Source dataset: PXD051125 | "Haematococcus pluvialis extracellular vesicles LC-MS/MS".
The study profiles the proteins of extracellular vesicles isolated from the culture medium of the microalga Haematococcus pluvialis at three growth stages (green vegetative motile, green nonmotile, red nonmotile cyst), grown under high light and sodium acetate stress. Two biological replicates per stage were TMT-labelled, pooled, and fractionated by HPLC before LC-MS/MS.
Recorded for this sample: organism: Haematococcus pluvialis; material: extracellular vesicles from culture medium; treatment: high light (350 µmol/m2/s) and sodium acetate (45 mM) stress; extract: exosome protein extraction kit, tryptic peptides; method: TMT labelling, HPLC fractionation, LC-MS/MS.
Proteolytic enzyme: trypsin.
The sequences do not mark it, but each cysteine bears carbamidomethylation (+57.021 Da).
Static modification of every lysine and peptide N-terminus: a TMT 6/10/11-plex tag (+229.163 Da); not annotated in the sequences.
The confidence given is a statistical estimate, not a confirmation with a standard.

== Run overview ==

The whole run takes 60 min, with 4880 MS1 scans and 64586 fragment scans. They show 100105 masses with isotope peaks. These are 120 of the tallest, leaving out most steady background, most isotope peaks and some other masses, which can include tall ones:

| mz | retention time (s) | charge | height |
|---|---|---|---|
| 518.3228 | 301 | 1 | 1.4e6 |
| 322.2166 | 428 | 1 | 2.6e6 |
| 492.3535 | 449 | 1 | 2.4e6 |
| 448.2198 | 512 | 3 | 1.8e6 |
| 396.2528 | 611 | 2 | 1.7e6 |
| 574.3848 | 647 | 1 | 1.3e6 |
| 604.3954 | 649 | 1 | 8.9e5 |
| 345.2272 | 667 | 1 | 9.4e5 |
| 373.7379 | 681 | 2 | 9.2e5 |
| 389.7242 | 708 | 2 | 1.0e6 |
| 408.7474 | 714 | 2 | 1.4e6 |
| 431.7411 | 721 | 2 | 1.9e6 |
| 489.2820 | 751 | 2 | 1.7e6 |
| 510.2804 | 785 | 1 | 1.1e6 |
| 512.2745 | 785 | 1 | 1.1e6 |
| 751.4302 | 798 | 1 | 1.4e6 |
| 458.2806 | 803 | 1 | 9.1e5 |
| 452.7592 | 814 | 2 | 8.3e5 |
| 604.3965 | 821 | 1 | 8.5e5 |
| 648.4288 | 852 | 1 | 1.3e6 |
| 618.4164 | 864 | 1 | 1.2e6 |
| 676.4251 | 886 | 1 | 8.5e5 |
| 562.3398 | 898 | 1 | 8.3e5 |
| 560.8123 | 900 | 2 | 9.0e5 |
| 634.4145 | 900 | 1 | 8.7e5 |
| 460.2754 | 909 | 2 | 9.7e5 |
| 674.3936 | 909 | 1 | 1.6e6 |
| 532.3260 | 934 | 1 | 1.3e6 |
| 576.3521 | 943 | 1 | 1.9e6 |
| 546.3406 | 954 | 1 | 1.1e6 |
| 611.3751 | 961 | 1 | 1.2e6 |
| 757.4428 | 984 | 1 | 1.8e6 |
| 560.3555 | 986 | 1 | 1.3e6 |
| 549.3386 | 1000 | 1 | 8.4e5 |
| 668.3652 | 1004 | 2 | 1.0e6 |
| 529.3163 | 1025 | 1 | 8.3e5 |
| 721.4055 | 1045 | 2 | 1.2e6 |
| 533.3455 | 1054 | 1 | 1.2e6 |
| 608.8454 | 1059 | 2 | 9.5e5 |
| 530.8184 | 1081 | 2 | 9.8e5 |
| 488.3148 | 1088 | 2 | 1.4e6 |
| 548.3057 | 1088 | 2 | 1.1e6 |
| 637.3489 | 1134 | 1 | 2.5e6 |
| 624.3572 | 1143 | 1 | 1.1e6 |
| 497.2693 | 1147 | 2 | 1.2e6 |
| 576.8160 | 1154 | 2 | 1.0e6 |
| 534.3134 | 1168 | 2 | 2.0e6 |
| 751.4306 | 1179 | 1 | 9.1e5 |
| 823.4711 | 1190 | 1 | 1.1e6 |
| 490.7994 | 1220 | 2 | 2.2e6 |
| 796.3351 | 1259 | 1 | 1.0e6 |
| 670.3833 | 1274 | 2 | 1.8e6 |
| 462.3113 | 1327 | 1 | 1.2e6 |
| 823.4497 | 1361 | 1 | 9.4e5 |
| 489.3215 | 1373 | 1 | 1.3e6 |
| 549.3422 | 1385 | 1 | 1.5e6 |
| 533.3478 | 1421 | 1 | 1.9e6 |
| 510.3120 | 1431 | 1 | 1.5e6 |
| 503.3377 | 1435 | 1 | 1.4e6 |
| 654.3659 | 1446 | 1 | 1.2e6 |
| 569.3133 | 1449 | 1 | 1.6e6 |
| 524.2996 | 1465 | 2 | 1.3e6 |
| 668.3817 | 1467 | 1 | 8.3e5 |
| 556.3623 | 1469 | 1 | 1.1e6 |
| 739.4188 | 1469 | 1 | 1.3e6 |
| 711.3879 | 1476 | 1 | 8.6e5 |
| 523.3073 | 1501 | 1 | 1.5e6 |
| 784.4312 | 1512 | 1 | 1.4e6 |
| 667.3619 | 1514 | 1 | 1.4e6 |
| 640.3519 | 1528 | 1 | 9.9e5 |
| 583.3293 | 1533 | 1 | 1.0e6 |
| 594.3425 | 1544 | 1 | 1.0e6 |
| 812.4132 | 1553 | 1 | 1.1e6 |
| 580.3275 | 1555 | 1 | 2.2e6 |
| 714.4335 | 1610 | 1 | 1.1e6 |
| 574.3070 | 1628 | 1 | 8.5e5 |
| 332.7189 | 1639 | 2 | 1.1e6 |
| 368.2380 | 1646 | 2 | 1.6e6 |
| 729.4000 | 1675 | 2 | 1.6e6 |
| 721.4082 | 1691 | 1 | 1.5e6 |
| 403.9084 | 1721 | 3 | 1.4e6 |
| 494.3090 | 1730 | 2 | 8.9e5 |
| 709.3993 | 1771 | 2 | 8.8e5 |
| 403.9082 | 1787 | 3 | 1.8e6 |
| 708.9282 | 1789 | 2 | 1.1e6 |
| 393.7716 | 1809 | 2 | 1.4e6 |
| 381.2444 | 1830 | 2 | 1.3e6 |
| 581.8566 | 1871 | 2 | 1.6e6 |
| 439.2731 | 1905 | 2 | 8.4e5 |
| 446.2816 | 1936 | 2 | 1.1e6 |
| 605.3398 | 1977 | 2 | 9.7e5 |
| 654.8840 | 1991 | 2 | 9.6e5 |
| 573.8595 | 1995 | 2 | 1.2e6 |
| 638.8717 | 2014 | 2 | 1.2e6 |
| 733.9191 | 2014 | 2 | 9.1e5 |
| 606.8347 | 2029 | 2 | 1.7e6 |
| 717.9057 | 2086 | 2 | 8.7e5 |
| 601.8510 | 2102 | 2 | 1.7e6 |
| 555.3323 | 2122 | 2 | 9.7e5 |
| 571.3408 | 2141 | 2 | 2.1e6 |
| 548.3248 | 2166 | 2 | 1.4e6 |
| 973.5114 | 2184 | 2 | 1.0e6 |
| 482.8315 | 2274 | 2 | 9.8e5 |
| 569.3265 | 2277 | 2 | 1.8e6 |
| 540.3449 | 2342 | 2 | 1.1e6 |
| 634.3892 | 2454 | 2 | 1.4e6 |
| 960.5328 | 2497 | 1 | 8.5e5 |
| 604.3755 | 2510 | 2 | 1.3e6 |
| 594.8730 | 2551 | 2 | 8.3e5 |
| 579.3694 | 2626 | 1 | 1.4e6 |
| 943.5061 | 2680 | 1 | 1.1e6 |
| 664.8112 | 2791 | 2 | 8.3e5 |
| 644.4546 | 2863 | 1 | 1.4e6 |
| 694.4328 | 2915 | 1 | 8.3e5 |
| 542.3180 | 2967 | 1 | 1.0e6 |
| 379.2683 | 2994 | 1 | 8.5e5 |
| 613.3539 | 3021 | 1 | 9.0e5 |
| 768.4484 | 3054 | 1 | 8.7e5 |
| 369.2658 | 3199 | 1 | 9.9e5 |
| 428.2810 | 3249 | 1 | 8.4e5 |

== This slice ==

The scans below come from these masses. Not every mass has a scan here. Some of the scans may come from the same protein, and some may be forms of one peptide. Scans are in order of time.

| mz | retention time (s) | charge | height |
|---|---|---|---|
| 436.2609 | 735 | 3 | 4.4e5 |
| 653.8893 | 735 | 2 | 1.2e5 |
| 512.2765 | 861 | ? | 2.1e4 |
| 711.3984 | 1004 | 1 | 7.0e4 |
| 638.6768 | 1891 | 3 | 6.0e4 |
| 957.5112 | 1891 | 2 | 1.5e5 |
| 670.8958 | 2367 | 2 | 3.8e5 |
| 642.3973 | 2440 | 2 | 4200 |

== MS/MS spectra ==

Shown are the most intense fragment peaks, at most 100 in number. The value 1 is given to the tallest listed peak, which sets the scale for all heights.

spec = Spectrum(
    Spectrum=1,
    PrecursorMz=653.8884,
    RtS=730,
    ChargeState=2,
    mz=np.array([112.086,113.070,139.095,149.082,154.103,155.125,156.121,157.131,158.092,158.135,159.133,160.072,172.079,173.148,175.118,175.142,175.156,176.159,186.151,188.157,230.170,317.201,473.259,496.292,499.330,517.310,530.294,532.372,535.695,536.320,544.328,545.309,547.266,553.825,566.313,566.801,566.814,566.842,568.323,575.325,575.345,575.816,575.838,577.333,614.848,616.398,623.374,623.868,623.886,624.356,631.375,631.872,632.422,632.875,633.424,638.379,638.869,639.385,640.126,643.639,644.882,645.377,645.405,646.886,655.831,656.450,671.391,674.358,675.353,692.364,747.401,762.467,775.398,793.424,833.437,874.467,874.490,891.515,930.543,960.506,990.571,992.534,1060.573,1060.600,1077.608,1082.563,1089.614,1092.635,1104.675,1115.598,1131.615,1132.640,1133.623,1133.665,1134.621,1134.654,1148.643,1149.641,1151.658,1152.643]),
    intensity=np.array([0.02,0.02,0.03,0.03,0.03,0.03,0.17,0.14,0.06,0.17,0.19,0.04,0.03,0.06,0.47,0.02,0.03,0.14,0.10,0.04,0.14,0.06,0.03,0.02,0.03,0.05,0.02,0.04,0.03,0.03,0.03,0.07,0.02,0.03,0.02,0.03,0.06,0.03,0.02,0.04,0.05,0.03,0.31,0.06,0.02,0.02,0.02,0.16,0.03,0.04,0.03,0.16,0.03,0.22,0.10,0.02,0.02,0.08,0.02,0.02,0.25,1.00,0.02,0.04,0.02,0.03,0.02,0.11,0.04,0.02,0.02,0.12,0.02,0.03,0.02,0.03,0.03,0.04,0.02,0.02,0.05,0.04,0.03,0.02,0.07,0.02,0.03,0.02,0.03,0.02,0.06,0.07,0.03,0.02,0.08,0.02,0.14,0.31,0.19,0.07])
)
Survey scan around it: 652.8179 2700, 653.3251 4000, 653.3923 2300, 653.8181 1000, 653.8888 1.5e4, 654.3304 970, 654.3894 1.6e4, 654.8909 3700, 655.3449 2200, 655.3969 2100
Match: SVEETKR 98%
Protein: thioredoxin-dependent peroxiredoxin (HaLaN_09722, A0A699Z3D4, Haematococcus lacustris)
What each peak is: 112.09 is immonium R-NH3 | 158.09 is y1-NH3 | 175.12 is y1 | 230.17 is cleaved tag | 317.20 is b1 | 517.31 is a3 | 532.37 is y2 | 545.31 is b3 | 566.84 is b6^2 | 616.40 is y3-NH3 | 633.42 is y3 | 644.88 is precursor-H2O^2 | 645.38 is precursor-NH3^2 | 674.36 is b4 | 747.40 is a5 | 762.47 is y4 | 775.40 is b5 | 874.49 is y5-NH3 | 891.52 is y5 | 990.57 is y6 | 1132.64 is b6

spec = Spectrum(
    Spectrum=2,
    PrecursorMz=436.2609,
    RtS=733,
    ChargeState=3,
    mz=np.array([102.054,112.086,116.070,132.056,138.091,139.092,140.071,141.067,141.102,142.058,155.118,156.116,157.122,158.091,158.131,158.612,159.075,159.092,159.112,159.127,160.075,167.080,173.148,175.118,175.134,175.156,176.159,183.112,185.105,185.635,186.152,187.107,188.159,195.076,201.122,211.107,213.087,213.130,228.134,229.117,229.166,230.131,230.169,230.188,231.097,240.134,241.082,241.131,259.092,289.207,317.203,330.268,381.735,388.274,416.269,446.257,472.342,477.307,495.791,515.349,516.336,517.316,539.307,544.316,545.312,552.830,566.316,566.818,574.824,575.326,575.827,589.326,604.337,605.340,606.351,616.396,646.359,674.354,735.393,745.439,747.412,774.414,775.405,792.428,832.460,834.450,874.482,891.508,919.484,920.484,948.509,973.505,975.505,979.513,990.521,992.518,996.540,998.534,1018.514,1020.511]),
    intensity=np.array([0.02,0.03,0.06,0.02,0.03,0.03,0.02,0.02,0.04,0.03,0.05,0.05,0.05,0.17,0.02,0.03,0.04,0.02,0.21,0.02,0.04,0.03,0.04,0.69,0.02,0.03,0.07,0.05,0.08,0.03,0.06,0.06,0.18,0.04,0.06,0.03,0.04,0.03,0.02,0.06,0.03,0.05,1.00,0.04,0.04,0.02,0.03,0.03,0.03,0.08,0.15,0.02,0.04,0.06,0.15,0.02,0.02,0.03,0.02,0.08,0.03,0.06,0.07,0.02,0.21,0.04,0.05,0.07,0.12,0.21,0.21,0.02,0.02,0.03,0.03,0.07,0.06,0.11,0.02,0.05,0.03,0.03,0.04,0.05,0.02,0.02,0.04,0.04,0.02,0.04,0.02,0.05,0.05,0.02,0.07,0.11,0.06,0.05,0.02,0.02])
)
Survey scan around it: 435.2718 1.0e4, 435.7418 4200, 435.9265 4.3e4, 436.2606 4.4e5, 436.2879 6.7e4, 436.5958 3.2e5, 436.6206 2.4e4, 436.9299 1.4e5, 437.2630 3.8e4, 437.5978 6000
The same neutral mass as scan 1, in a different charge state and at about the same time. Shared peaks include that scan's b1, b3, b4, b5, y1 and y5.
Match: SVEETKR 99%
Protein: thioredoxin-dependent peroxiredoxin (HaLaN_09722, A0A699Z3D4, Haematococcus lacustris)
What each peak is: 102.05 is immonium E | 112.09 is immonium R-NH3 | 158.09 is y1-NH3 | 175.12 is y1 | 230.17 is cleaved tag | 289.21 is a1 | 317.20 is b1 | 381.74 is y4^2 | 388.27 is a2 | 416.27 is b2 | 446.26 is y5^2 | 495.79 is y6^2 | 515.35 is y2-NH3 | 517.32 is a3 | 545.31 is b3 | 616.40 is y3-NH3 | 646.36 is a4 | 674.35 is b4 | 745.44 is y4-NH3 | 775.41 is b5 | 874.48 is y5-NH3 | 891.51 is y5

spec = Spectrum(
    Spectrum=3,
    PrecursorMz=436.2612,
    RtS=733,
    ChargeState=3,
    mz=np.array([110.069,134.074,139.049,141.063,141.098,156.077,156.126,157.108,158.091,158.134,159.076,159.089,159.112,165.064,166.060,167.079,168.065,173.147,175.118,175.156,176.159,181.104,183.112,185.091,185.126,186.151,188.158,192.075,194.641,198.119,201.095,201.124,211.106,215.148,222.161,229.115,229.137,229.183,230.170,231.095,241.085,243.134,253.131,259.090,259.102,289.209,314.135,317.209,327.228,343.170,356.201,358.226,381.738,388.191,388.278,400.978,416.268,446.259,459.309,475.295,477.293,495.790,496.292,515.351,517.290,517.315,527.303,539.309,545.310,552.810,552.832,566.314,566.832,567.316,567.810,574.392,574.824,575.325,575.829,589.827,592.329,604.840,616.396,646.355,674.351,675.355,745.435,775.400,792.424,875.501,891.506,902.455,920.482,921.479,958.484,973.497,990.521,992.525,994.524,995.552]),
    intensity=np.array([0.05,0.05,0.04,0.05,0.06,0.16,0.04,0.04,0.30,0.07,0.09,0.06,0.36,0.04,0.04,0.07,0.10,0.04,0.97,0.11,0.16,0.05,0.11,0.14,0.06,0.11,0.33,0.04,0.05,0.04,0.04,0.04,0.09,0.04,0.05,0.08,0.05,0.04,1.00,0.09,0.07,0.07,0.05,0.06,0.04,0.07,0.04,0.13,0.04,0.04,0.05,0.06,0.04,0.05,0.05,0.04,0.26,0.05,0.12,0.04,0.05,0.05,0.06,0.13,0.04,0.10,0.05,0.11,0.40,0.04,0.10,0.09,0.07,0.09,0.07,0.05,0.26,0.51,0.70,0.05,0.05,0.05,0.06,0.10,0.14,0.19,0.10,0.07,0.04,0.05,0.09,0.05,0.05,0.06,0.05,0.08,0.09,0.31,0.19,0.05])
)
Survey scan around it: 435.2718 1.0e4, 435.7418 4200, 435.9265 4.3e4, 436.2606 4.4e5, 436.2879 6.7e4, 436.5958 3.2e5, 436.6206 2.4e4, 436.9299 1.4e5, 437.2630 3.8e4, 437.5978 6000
The same neutral mass as scan 1, at another charge and at about the same time. Recurring here: scan 1's b3, b4, b5, b6^2, y1 and y5.
Match: SVEETKR 99%
Protein: thioredoxin-dependent peroxiredoxin (HaLaN_09722, A0A699Z3D4, Haematococcus lacustris)
What each peak is: 157.11 is y1-H2O | 158.09 is y1-NH3 | 175.12 is y1 | 230.17 is cleaved tag | 289.21 is a1 | 381.74 is y4^2 | 388.28 is a2 | 416.27 is b2 | 446.26 is y5^2 | 495.79 is y6^2 | 515.35 is y2-NH3 | 517.32 is a3 | 527.30 is b3-H2O | 545.31 is b3 | 566.83 is b6^2 | 616.40 is y3-NH3 | 646.36 is a4 | 674.35 is b4 | 745.44 is y4-NH3 | 775.40 is b5 | 891.51 is y5

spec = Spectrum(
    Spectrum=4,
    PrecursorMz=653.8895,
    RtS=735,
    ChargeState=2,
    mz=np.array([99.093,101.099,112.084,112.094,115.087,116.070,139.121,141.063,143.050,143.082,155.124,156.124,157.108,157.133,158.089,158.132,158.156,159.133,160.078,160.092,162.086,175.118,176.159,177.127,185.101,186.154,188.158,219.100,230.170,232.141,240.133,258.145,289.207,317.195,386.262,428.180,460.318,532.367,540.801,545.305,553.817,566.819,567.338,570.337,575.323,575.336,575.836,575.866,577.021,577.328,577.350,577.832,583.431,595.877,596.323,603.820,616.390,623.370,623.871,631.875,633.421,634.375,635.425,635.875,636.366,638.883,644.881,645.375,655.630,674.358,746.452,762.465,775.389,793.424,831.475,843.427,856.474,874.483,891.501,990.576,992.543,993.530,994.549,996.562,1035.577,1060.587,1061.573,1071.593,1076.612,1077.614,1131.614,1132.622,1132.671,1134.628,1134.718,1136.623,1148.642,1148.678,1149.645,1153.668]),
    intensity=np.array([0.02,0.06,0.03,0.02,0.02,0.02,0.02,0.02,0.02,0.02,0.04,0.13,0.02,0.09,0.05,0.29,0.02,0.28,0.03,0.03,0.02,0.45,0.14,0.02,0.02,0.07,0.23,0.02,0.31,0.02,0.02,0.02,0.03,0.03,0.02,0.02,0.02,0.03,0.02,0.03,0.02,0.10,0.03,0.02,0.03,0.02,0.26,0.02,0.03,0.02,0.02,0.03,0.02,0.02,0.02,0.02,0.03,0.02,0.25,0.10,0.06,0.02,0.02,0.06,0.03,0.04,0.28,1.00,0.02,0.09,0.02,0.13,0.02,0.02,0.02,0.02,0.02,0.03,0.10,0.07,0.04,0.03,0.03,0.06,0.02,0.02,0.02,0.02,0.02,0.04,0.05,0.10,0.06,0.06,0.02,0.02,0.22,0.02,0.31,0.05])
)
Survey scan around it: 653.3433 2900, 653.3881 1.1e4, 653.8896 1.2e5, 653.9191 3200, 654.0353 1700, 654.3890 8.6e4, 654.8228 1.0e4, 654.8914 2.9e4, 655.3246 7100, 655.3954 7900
The same precursor as scan 1 and at about the same time. Recurring here: scan 1's b4, b5, y1, y2, y3, y4, y5 and y6.
Match: SVEETKR 98%
Protein: thioredoxin-dependent peroxiredoxin (HaLaN_09722, A0A699Z3D4, Haematococcus lacustris)
What each peak is: 157.11 is y1-H2O | 158.09 is y1-NH3 | 175.12 is y1 | 230.17 is cleaved tag | 289.21 is a1 | 317.20 is b1 | 532.37 is y2 | 545.31 is b3 | 616.39 is y3-NH3 | 633.42 is y3 | 644.88 is precursor-H2O^2 | 645.38 is precursor-NH3^2 | 674.36 is b4 | 762.47 is y4 | 775.39 is b5 | 874.48 is y5-NH3 | 891.50 is y5 | 990.58 is y6 | 1132.67 is b6

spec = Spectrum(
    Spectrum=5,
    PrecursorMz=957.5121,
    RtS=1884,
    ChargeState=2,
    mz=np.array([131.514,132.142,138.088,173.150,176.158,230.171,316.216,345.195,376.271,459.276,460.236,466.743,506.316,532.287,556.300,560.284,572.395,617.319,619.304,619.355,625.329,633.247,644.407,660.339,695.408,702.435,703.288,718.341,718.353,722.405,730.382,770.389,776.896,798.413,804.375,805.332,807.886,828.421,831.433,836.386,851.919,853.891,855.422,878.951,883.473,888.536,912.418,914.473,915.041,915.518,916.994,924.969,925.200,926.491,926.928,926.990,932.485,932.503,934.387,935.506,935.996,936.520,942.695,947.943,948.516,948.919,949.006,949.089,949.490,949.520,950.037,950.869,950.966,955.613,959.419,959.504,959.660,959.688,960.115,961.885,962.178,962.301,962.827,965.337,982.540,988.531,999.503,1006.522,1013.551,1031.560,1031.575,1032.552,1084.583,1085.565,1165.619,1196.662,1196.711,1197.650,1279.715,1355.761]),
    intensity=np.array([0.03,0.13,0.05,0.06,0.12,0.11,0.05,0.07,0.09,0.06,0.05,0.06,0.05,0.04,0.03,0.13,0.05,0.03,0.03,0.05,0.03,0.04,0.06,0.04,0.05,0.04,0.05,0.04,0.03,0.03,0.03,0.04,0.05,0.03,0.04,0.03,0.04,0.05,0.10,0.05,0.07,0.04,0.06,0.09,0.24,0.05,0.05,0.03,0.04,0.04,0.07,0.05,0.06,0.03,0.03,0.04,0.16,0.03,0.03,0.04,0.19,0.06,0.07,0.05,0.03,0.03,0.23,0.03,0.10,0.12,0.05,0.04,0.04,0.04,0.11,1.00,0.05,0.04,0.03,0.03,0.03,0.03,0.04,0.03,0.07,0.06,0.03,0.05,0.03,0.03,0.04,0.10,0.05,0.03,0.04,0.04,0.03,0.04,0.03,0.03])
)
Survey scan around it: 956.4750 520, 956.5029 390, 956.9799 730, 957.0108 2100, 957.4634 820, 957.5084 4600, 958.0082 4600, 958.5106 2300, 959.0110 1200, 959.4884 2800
Match: DNTGTLTVYTNEK 99%
Protein: Aminomethyltransferase, mitochondrial (HaLaN_07866, A0A699YSG9, Haematococcus lacustris)
What each peak is: 230.17 is cleaved tag | 345.20 is b1 | 376.27 is y1 | 532.29 is a3 | 560.28 is b3 | 617.32 is b4 | 619.36 is y3 | 718.35 is b5 | 776.90 is y12-NH3^2 | 831.43 is b6 | 883.47 is y5 | 914.47 is b7-H2O | 932.49 is b7 | 948.52 is precursor-H2O^2 | 949.01 is precursor-NH3^2 | 982.54 is y6 | 1013.55 is b8-H2O | 1031.56 is b8 | 1196.66 is y8 | 1279.72 is y9-H2O

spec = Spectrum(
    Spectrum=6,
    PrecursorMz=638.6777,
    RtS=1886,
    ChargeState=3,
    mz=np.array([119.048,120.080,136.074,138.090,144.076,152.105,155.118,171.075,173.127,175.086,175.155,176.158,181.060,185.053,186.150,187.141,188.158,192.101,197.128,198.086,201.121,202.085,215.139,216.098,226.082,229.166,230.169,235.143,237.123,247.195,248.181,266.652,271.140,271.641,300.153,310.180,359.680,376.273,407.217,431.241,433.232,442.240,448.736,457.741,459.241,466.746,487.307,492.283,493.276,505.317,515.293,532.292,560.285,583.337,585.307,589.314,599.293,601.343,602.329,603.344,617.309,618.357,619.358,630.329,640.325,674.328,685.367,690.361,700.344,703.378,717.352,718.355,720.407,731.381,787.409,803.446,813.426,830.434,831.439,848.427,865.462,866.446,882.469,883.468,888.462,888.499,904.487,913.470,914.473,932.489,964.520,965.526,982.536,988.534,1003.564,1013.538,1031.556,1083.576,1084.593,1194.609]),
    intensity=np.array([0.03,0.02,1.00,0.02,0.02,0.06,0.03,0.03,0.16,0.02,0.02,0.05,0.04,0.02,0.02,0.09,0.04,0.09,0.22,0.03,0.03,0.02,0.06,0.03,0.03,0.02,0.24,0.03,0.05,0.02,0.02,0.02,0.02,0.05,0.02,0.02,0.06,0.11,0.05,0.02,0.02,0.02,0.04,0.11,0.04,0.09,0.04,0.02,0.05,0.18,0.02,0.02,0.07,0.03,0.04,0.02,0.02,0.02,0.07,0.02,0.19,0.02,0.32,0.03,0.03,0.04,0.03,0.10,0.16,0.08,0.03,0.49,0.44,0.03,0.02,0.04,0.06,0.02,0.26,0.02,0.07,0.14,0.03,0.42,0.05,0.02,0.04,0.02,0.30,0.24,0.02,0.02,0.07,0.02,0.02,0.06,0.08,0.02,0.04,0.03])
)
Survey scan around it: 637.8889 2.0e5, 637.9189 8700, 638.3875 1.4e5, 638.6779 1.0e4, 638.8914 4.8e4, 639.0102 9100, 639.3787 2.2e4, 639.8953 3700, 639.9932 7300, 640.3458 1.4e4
Same neutral mass as scan 5, at another charge and at about the same time. The peaks in common include that scan's b5, b6, b7, b8, y1, y3, y5 and y6.
Match: DNTGTLTVYTNEK 99%
Protein: Aminomethyltransferase, mitochondrial (HaLaN_07866, A0A699YSG9, Haematococcus lacustris)
What each peak is: 136.07 is immonium Y | 173.13 is int(TV-CO) | 197.13 is int(TL-H2O) | 198.09 is int(NT-H2O) | 201.12 is int(TV) | 215.14 is int(TL) | 216.10 is int(NT) | 230.17 is cleaved tag | 310.18 is y3^2 | 376.27 is y1 | 431.24 is a2 | 433.23 is y5-H2O^2 | 442.24 is y5^2 | 459.24 is b2 | 487.31 is y2-H2O | 505.32 is y2 | 532.29 is a3 | 560.29 is b3 | 589.31 is a4 | 599.29 is b4-H2O | 601.34 is y3-H2O | 602.33 is y3-NH3 | 617.31 is b4 | 619.36 is y3 | 690.36 is a5 | 700.34 is b5-H2O | 703.38 is y4-NH3 | 718.36 is b5 | 720.41 is y4 | 803.45 is a6 | 813.43 is b6-H2O | 831.44 is b6 | 865.46 is y5-H2O | 866.45 is y5-NH3 | 883.47 is y5 | 904.49 is a7 | 914.47 is b7-H2O | 932.49 is b7 | 964.52 is y6-H2O | 965.53 is y6-H2O 13C | 982.54 is y6 | 1003.56 is a8 | 1013.54 is b8-H2O | 1031.56 is b8 | 1083.58 is y7 | 1194.61 is b9

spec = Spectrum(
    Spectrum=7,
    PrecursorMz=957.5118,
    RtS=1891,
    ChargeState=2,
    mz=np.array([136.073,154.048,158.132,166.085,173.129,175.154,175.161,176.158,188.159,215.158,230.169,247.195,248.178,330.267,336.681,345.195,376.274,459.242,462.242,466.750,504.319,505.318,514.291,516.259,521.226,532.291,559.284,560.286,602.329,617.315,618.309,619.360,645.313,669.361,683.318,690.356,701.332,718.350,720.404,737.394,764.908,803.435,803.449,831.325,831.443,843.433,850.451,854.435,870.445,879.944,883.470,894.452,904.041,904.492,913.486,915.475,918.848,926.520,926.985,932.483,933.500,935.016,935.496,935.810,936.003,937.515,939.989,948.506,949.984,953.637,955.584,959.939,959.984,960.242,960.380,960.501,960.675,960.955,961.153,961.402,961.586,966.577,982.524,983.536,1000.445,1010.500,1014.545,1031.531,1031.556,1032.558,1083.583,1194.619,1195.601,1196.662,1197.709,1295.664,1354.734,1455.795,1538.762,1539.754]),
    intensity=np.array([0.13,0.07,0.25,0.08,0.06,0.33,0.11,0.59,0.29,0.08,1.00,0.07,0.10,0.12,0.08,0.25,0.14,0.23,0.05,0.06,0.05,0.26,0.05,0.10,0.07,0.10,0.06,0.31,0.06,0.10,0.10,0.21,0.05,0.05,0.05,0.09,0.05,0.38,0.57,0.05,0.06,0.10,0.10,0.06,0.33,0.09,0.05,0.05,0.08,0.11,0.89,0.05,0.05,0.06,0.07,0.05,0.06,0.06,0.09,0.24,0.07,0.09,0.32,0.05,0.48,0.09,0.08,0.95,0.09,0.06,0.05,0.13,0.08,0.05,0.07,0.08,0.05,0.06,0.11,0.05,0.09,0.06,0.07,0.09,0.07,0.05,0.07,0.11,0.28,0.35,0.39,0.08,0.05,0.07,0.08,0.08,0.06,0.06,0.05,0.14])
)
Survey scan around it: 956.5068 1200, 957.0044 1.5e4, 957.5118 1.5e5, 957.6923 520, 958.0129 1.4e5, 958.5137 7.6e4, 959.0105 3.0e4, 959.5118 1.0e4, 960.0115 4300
The same precursor as scan 5 and at about the same time. The peaks in common include scan 5's b6, b7, b8, y1, y3, y5, y6 and y8.
Match: DNTGTLTVYTNEK 99%
Protein: Aminomethyltransferase, mitochondrial (HaLaN_07866, A0A699YSG9, Haematococcus lacustris)
What each peak is: 136.07 is immonium Y | 230.17 is cleaved tag | 345.20 is b1 | 376.27 is y1 | 459.24 is b2 | 505.32 is y2 | 532.29 is a3 | 560.29 is b3 | 602.33 is y3-NH3 | 617.32 is b4 | 619.36 is y3 | 669.36 is y10-NH3^2 | 690.36 is a5 | 701.33 is b5-NH3 | 718.35 is b5 | 720.40 is y4 | 803.45 is a6 | 831.44 is b6 | 883.47 is y5 | 904.49 is a7 | 915.48 is b7-NH3 | 932.48 is b7 | 948.51 is precursor-H2O^2 | 982.52 is y6 | 1014.55 is b8-NH3 | 1031.56 is b8 | 1032.56 is b8 13C | 1083.58 is y7 | 1194.62 is b9 | 1196.66 is y8 | 1295.66 is b10 | 1354.73 is y10 | 1455.80 is y11 | 1538.76 is b12

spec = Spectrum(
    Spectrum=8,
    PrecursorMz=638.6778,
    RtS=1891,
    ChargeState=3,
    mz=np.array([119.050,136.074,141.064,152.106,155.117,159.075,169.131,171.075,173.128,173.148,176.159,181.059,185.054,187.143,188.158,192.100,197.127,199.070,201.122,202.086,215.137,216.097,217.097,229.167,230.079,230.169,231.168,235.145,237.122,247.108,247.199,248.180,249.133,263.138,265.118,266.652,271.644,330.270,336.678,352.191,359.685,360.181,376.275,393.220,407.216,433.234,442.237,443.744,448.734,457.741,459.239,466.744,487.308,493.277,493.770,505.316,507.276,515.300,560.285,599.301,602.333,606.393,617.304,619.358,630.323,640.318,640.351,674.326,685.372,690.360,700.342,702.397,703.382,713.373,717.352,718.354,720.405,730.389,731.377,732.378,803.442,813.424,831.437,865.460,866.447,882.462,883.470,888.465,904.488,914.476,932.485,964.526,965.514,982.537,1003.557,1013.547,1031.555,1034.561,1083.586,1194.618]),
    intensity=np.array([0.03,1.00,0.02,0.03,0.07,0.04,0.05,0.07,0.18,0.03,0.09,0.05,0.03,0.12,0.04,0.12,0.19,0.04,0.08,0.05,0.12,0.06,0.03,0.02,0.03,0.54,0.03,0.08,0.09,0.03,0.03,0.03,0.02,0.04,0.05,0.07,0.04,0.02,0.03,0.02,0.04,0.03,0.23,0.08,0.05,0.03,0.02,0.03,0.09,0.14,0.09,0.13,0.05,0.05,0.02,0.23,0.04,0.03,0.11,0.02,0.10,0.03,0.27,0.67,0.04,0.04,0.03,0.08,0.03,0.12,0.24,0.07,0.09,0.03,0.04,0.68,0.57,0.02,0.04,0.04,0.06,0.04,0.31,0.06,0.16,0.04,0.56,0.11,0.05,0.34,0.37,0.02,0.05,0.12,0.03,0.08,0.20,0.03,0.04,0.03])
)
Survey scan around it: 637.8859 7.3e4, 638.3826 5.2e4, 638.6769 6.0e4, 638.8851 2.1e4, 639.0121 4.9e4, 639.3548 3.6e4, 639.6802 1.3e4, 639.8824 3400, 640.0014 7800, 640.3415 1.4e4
Same precursor as scan 6 and at about the same time. Shared peaks include that scan's y1, y2, y3, y4, y5, y5^2, y6 and y7.
Match: DNTGTLTVYTNEK 99%
Protein: Aminomethyltransferase, mitochondrial (HaLaN_07866, A0A699YSG9, Haematococcus lacustris)
What each peak is: 136.07 is immonium Y | 141.06 is int(TG-H2O) | 159.08 is int(TG) | 173.13 is int(TV-CO) | 187.14 is int(TL-CO) | 197.13 is int(TL-H2O) | 201.12 is int(TV) | 215.14 is int(TL) | 216.10 is int(NT) | 230.17 is cleaved tag | 235.15 is int(VY-CO) | 237.12 is int(YT-CO) | 247.11 is int(YT-H2O) | 263.14 is int(VY) | 265.12 is int(YT) | 352.19 is y4-NH3^2 | 376.28 is y1 | 433.23 is y5-H2O^2 | 442.24 is y5^2 | 459.24 is b2 | 487.31 is y2-H2O | 505.32 is y2 | 560.29 is b3 | 599.30 is b4-H2O | 602.33 is y3-NH3 | 617.30 is b4 | 619.36 is y3 | 640.35 is y9-H2O^2 | 690.36 is a5 | 700.34 is b5-H2O | 702.40 is y4-H2O | 703.38 is y4-NH3 | 718.35 is b5 | 720.41 is y4 | 803.44 is a6 | 813.42 is b6-H2O | 831.44 is b6 | 865.46 is y5-H2O | 866.45 is y5-NH3 | 883.47 is y5 | 904.49 is a7 | 914.48 is b7-H2O | 932.49 is b7 | 964.53 is y6-H2O | 965.51 is y6-NH3 | 982.54 is y6 | 1003.56 is a8 | 1013.55 is b8-H2O | 1031.56 is b8 | 1083.59 is y7 | 1194.62 is b9

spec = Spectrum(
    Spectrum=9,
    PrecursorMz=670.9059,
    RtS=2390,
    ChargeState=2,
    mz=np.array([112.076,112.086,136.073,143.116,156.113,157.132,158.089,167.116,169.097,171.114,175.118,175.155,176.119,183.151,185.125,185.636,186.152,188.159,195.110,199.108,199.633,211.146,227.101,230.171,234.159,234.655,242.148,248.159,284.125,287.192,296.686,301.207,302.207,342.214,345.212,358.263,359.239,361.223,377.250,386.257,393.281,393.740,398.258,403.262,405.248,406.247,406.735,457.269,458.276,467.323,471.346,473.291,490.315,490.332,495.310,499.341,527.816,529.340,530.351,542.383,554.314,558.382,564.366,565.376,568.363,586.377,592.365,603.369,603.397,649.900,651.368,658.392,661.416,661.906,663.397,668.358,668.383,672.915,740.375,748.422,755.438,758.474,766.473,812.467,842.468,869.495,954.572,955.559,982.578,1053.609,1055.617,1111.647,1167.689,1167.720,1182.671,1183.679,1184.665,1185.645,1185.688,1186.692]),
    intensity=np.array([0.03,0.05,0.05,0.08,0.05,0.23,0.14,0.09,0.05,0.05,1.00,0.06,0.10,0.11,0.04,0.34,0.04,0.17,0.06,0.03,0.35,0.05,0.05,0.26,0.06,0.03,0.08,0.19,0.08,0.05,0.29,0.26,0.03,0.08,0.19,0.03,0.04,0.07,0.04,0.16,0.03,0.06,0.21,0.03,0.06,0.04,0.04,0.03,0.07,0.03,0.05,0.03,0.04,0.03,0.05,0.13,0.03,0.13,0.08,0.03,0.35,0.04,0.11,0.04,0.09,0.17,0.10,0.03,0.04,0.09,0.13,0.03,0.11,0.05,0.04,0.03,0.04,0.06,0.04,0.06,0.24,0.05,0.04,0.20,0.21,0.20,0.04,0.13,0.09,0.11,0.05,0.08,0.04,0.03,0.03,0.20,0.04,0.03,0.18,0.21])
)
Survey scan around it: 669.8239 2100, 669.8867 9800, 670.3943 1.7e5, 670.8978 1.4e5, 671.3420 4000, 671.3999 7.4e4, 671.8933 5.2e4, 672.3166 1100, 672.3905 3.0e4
Match: GVLSPEGIALR 99%
Protein: thioredoxin-dependent peroxiredoxin (HaLaN_09722, A0A699Z3D4, Haematococcus lacustris)
What each peak is: 112.09 is immonium R-NH3 | 158.09 is y1-NH3 | 175.12 is y1 | 230.17 is cleaved tag | 242.15 is int(GIA) | 284.13 is int(PEG) | 287.19 is b1 | 342.21 is y3-NH3 | 358.26 is a2 | 359.24 is y3 | 386.26 is b2 | 471.35 is a3 | 499.34 is b3 | 527.82 is y10^2 | 529.34 is y5 | 558.38 is a4 | 568.36 is b4-H2O | 586.38 is b4 | 658.39 is y6 | 661.91 is precursor-H2O^2 | 755.44 is y7 | 812.47 is b6 | 842.47 is y8 | 869.50 is b7 | 955.56 is y9 | 982.58 is b8 | 1053.61 is b9

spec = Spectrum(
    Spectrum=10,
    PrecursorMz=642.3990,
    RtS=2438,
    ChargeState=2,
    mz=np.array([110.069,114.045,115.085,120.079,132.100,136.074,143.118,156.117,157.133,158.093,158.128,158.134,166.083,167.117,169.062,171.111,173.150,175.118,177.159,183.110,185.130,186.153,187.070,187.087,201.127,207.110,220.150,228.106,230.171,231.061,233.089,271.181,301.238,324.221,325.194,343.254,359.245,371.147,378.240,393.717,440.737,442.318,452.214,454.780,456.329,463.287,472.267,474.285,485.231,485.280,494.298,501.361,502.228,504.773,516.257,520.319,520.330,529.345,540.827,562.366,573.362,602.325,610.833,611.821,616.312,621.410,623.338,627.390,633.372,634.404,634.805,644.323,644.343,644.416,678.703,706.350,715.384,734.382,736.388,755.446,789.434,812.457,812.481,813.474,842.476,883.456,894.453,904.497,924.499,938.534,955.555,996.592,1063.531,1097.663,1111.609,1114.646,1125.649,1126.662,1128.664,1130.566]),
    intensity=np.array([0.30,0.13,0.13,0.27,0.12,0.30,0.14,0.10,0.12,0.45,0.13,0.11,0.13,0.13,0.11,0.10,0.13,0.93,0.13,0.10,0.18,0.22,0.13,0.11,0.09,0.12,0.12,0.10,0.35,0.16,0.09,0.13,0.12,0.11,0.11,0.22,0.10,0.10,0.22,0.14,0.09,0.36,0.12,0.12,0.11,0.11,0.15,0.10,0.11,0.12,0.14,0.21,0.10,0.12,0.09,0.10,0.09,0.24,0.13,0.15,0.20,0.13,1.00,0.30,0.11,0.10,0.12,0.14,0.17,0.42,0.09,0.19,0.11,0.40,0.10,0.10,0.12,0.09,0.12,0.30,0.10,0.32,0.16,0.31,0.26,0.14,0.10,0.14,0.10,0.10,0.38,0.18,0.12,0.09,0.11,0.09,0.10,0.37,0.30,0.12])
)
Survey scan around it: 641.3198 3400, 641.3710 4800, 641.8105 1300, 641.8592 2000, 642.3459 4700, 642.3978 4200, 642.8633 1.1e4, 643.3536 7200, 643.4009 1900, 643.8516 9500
Compared with scan 9, the neutral mass is about 57.01 Da lighter. Recurring here: scan 9's y1, y3, y8 and y9. Moved by the same mass: that scan's b3 to 442.32 (b2 here), b6 to 755.45 (b5 here), b7 to 812.48 (b6 here), b9 to 996.59 (b8 here).
Match: VLSPEGIALR 99%
Protein: thioredoxin-dependent peroxiredoxin (HaLaN_09722, A0A699Z3D4, Haematococcus lacustris)
What each peak is: 158.09 is y1-NH3 | 175.12 is y1 | 230.17 is cleaved tag | 271.18 is y2-NH3 | 301.24 is a1 | 359.25 is y3 | 442.32 is b2 | 501.36 is a3 | 529.35 is b3 | 755.45 is b5 | 812.48 is b6 | 842.48 is y8 | 938.53 is y9-NH3 | 955.56 is y9 | 996.59 is b8

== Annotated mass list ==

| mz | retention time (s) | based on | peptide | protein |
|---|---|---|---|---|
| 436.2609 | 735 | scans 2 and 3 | SVEETKR | thioredoxin-dependent peroxiredoxin (A0A699Z3D4) |
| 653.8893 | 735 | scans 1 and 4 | SVEETKR | thioredoxin-dependent peroxiredoxin (A0A699Z3D4) |
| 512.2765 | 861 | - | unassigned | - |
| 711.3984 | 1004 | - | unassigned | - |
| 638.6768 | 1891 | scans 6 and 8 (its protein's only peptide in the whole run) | DNTGTLTVYTNEK | Aminomethyltransferase, mitochondrial (A0A699YSG9) (rests on one peptide) |
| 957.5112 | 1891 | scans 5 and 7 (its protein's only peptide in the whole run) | DNTGTLTVYTNEK | Aminomethyltransferase, mitochondrial (A0A699YSG9) (rests on one peptide) |
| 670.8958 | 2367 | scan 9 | GVLSPEGIALR | thioredoxin-dependent peroxiredoxin (A0A699Z3D4) |
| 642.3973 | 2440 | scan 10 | VLSPEGIALR | thioredoxin-dependent peroxiredoxin (A0A699Z3D4) |

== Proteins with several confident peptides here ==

- Scans 1, 2, 3, 4, 9 and 10: 3 peptides of thioredoxin-dependent peroxiredoxin (HaLaN_09722, A0A699Z3D4, Haematococcus lacustris). These scans cover residues 137-147 and 168-174 of its 258 residues.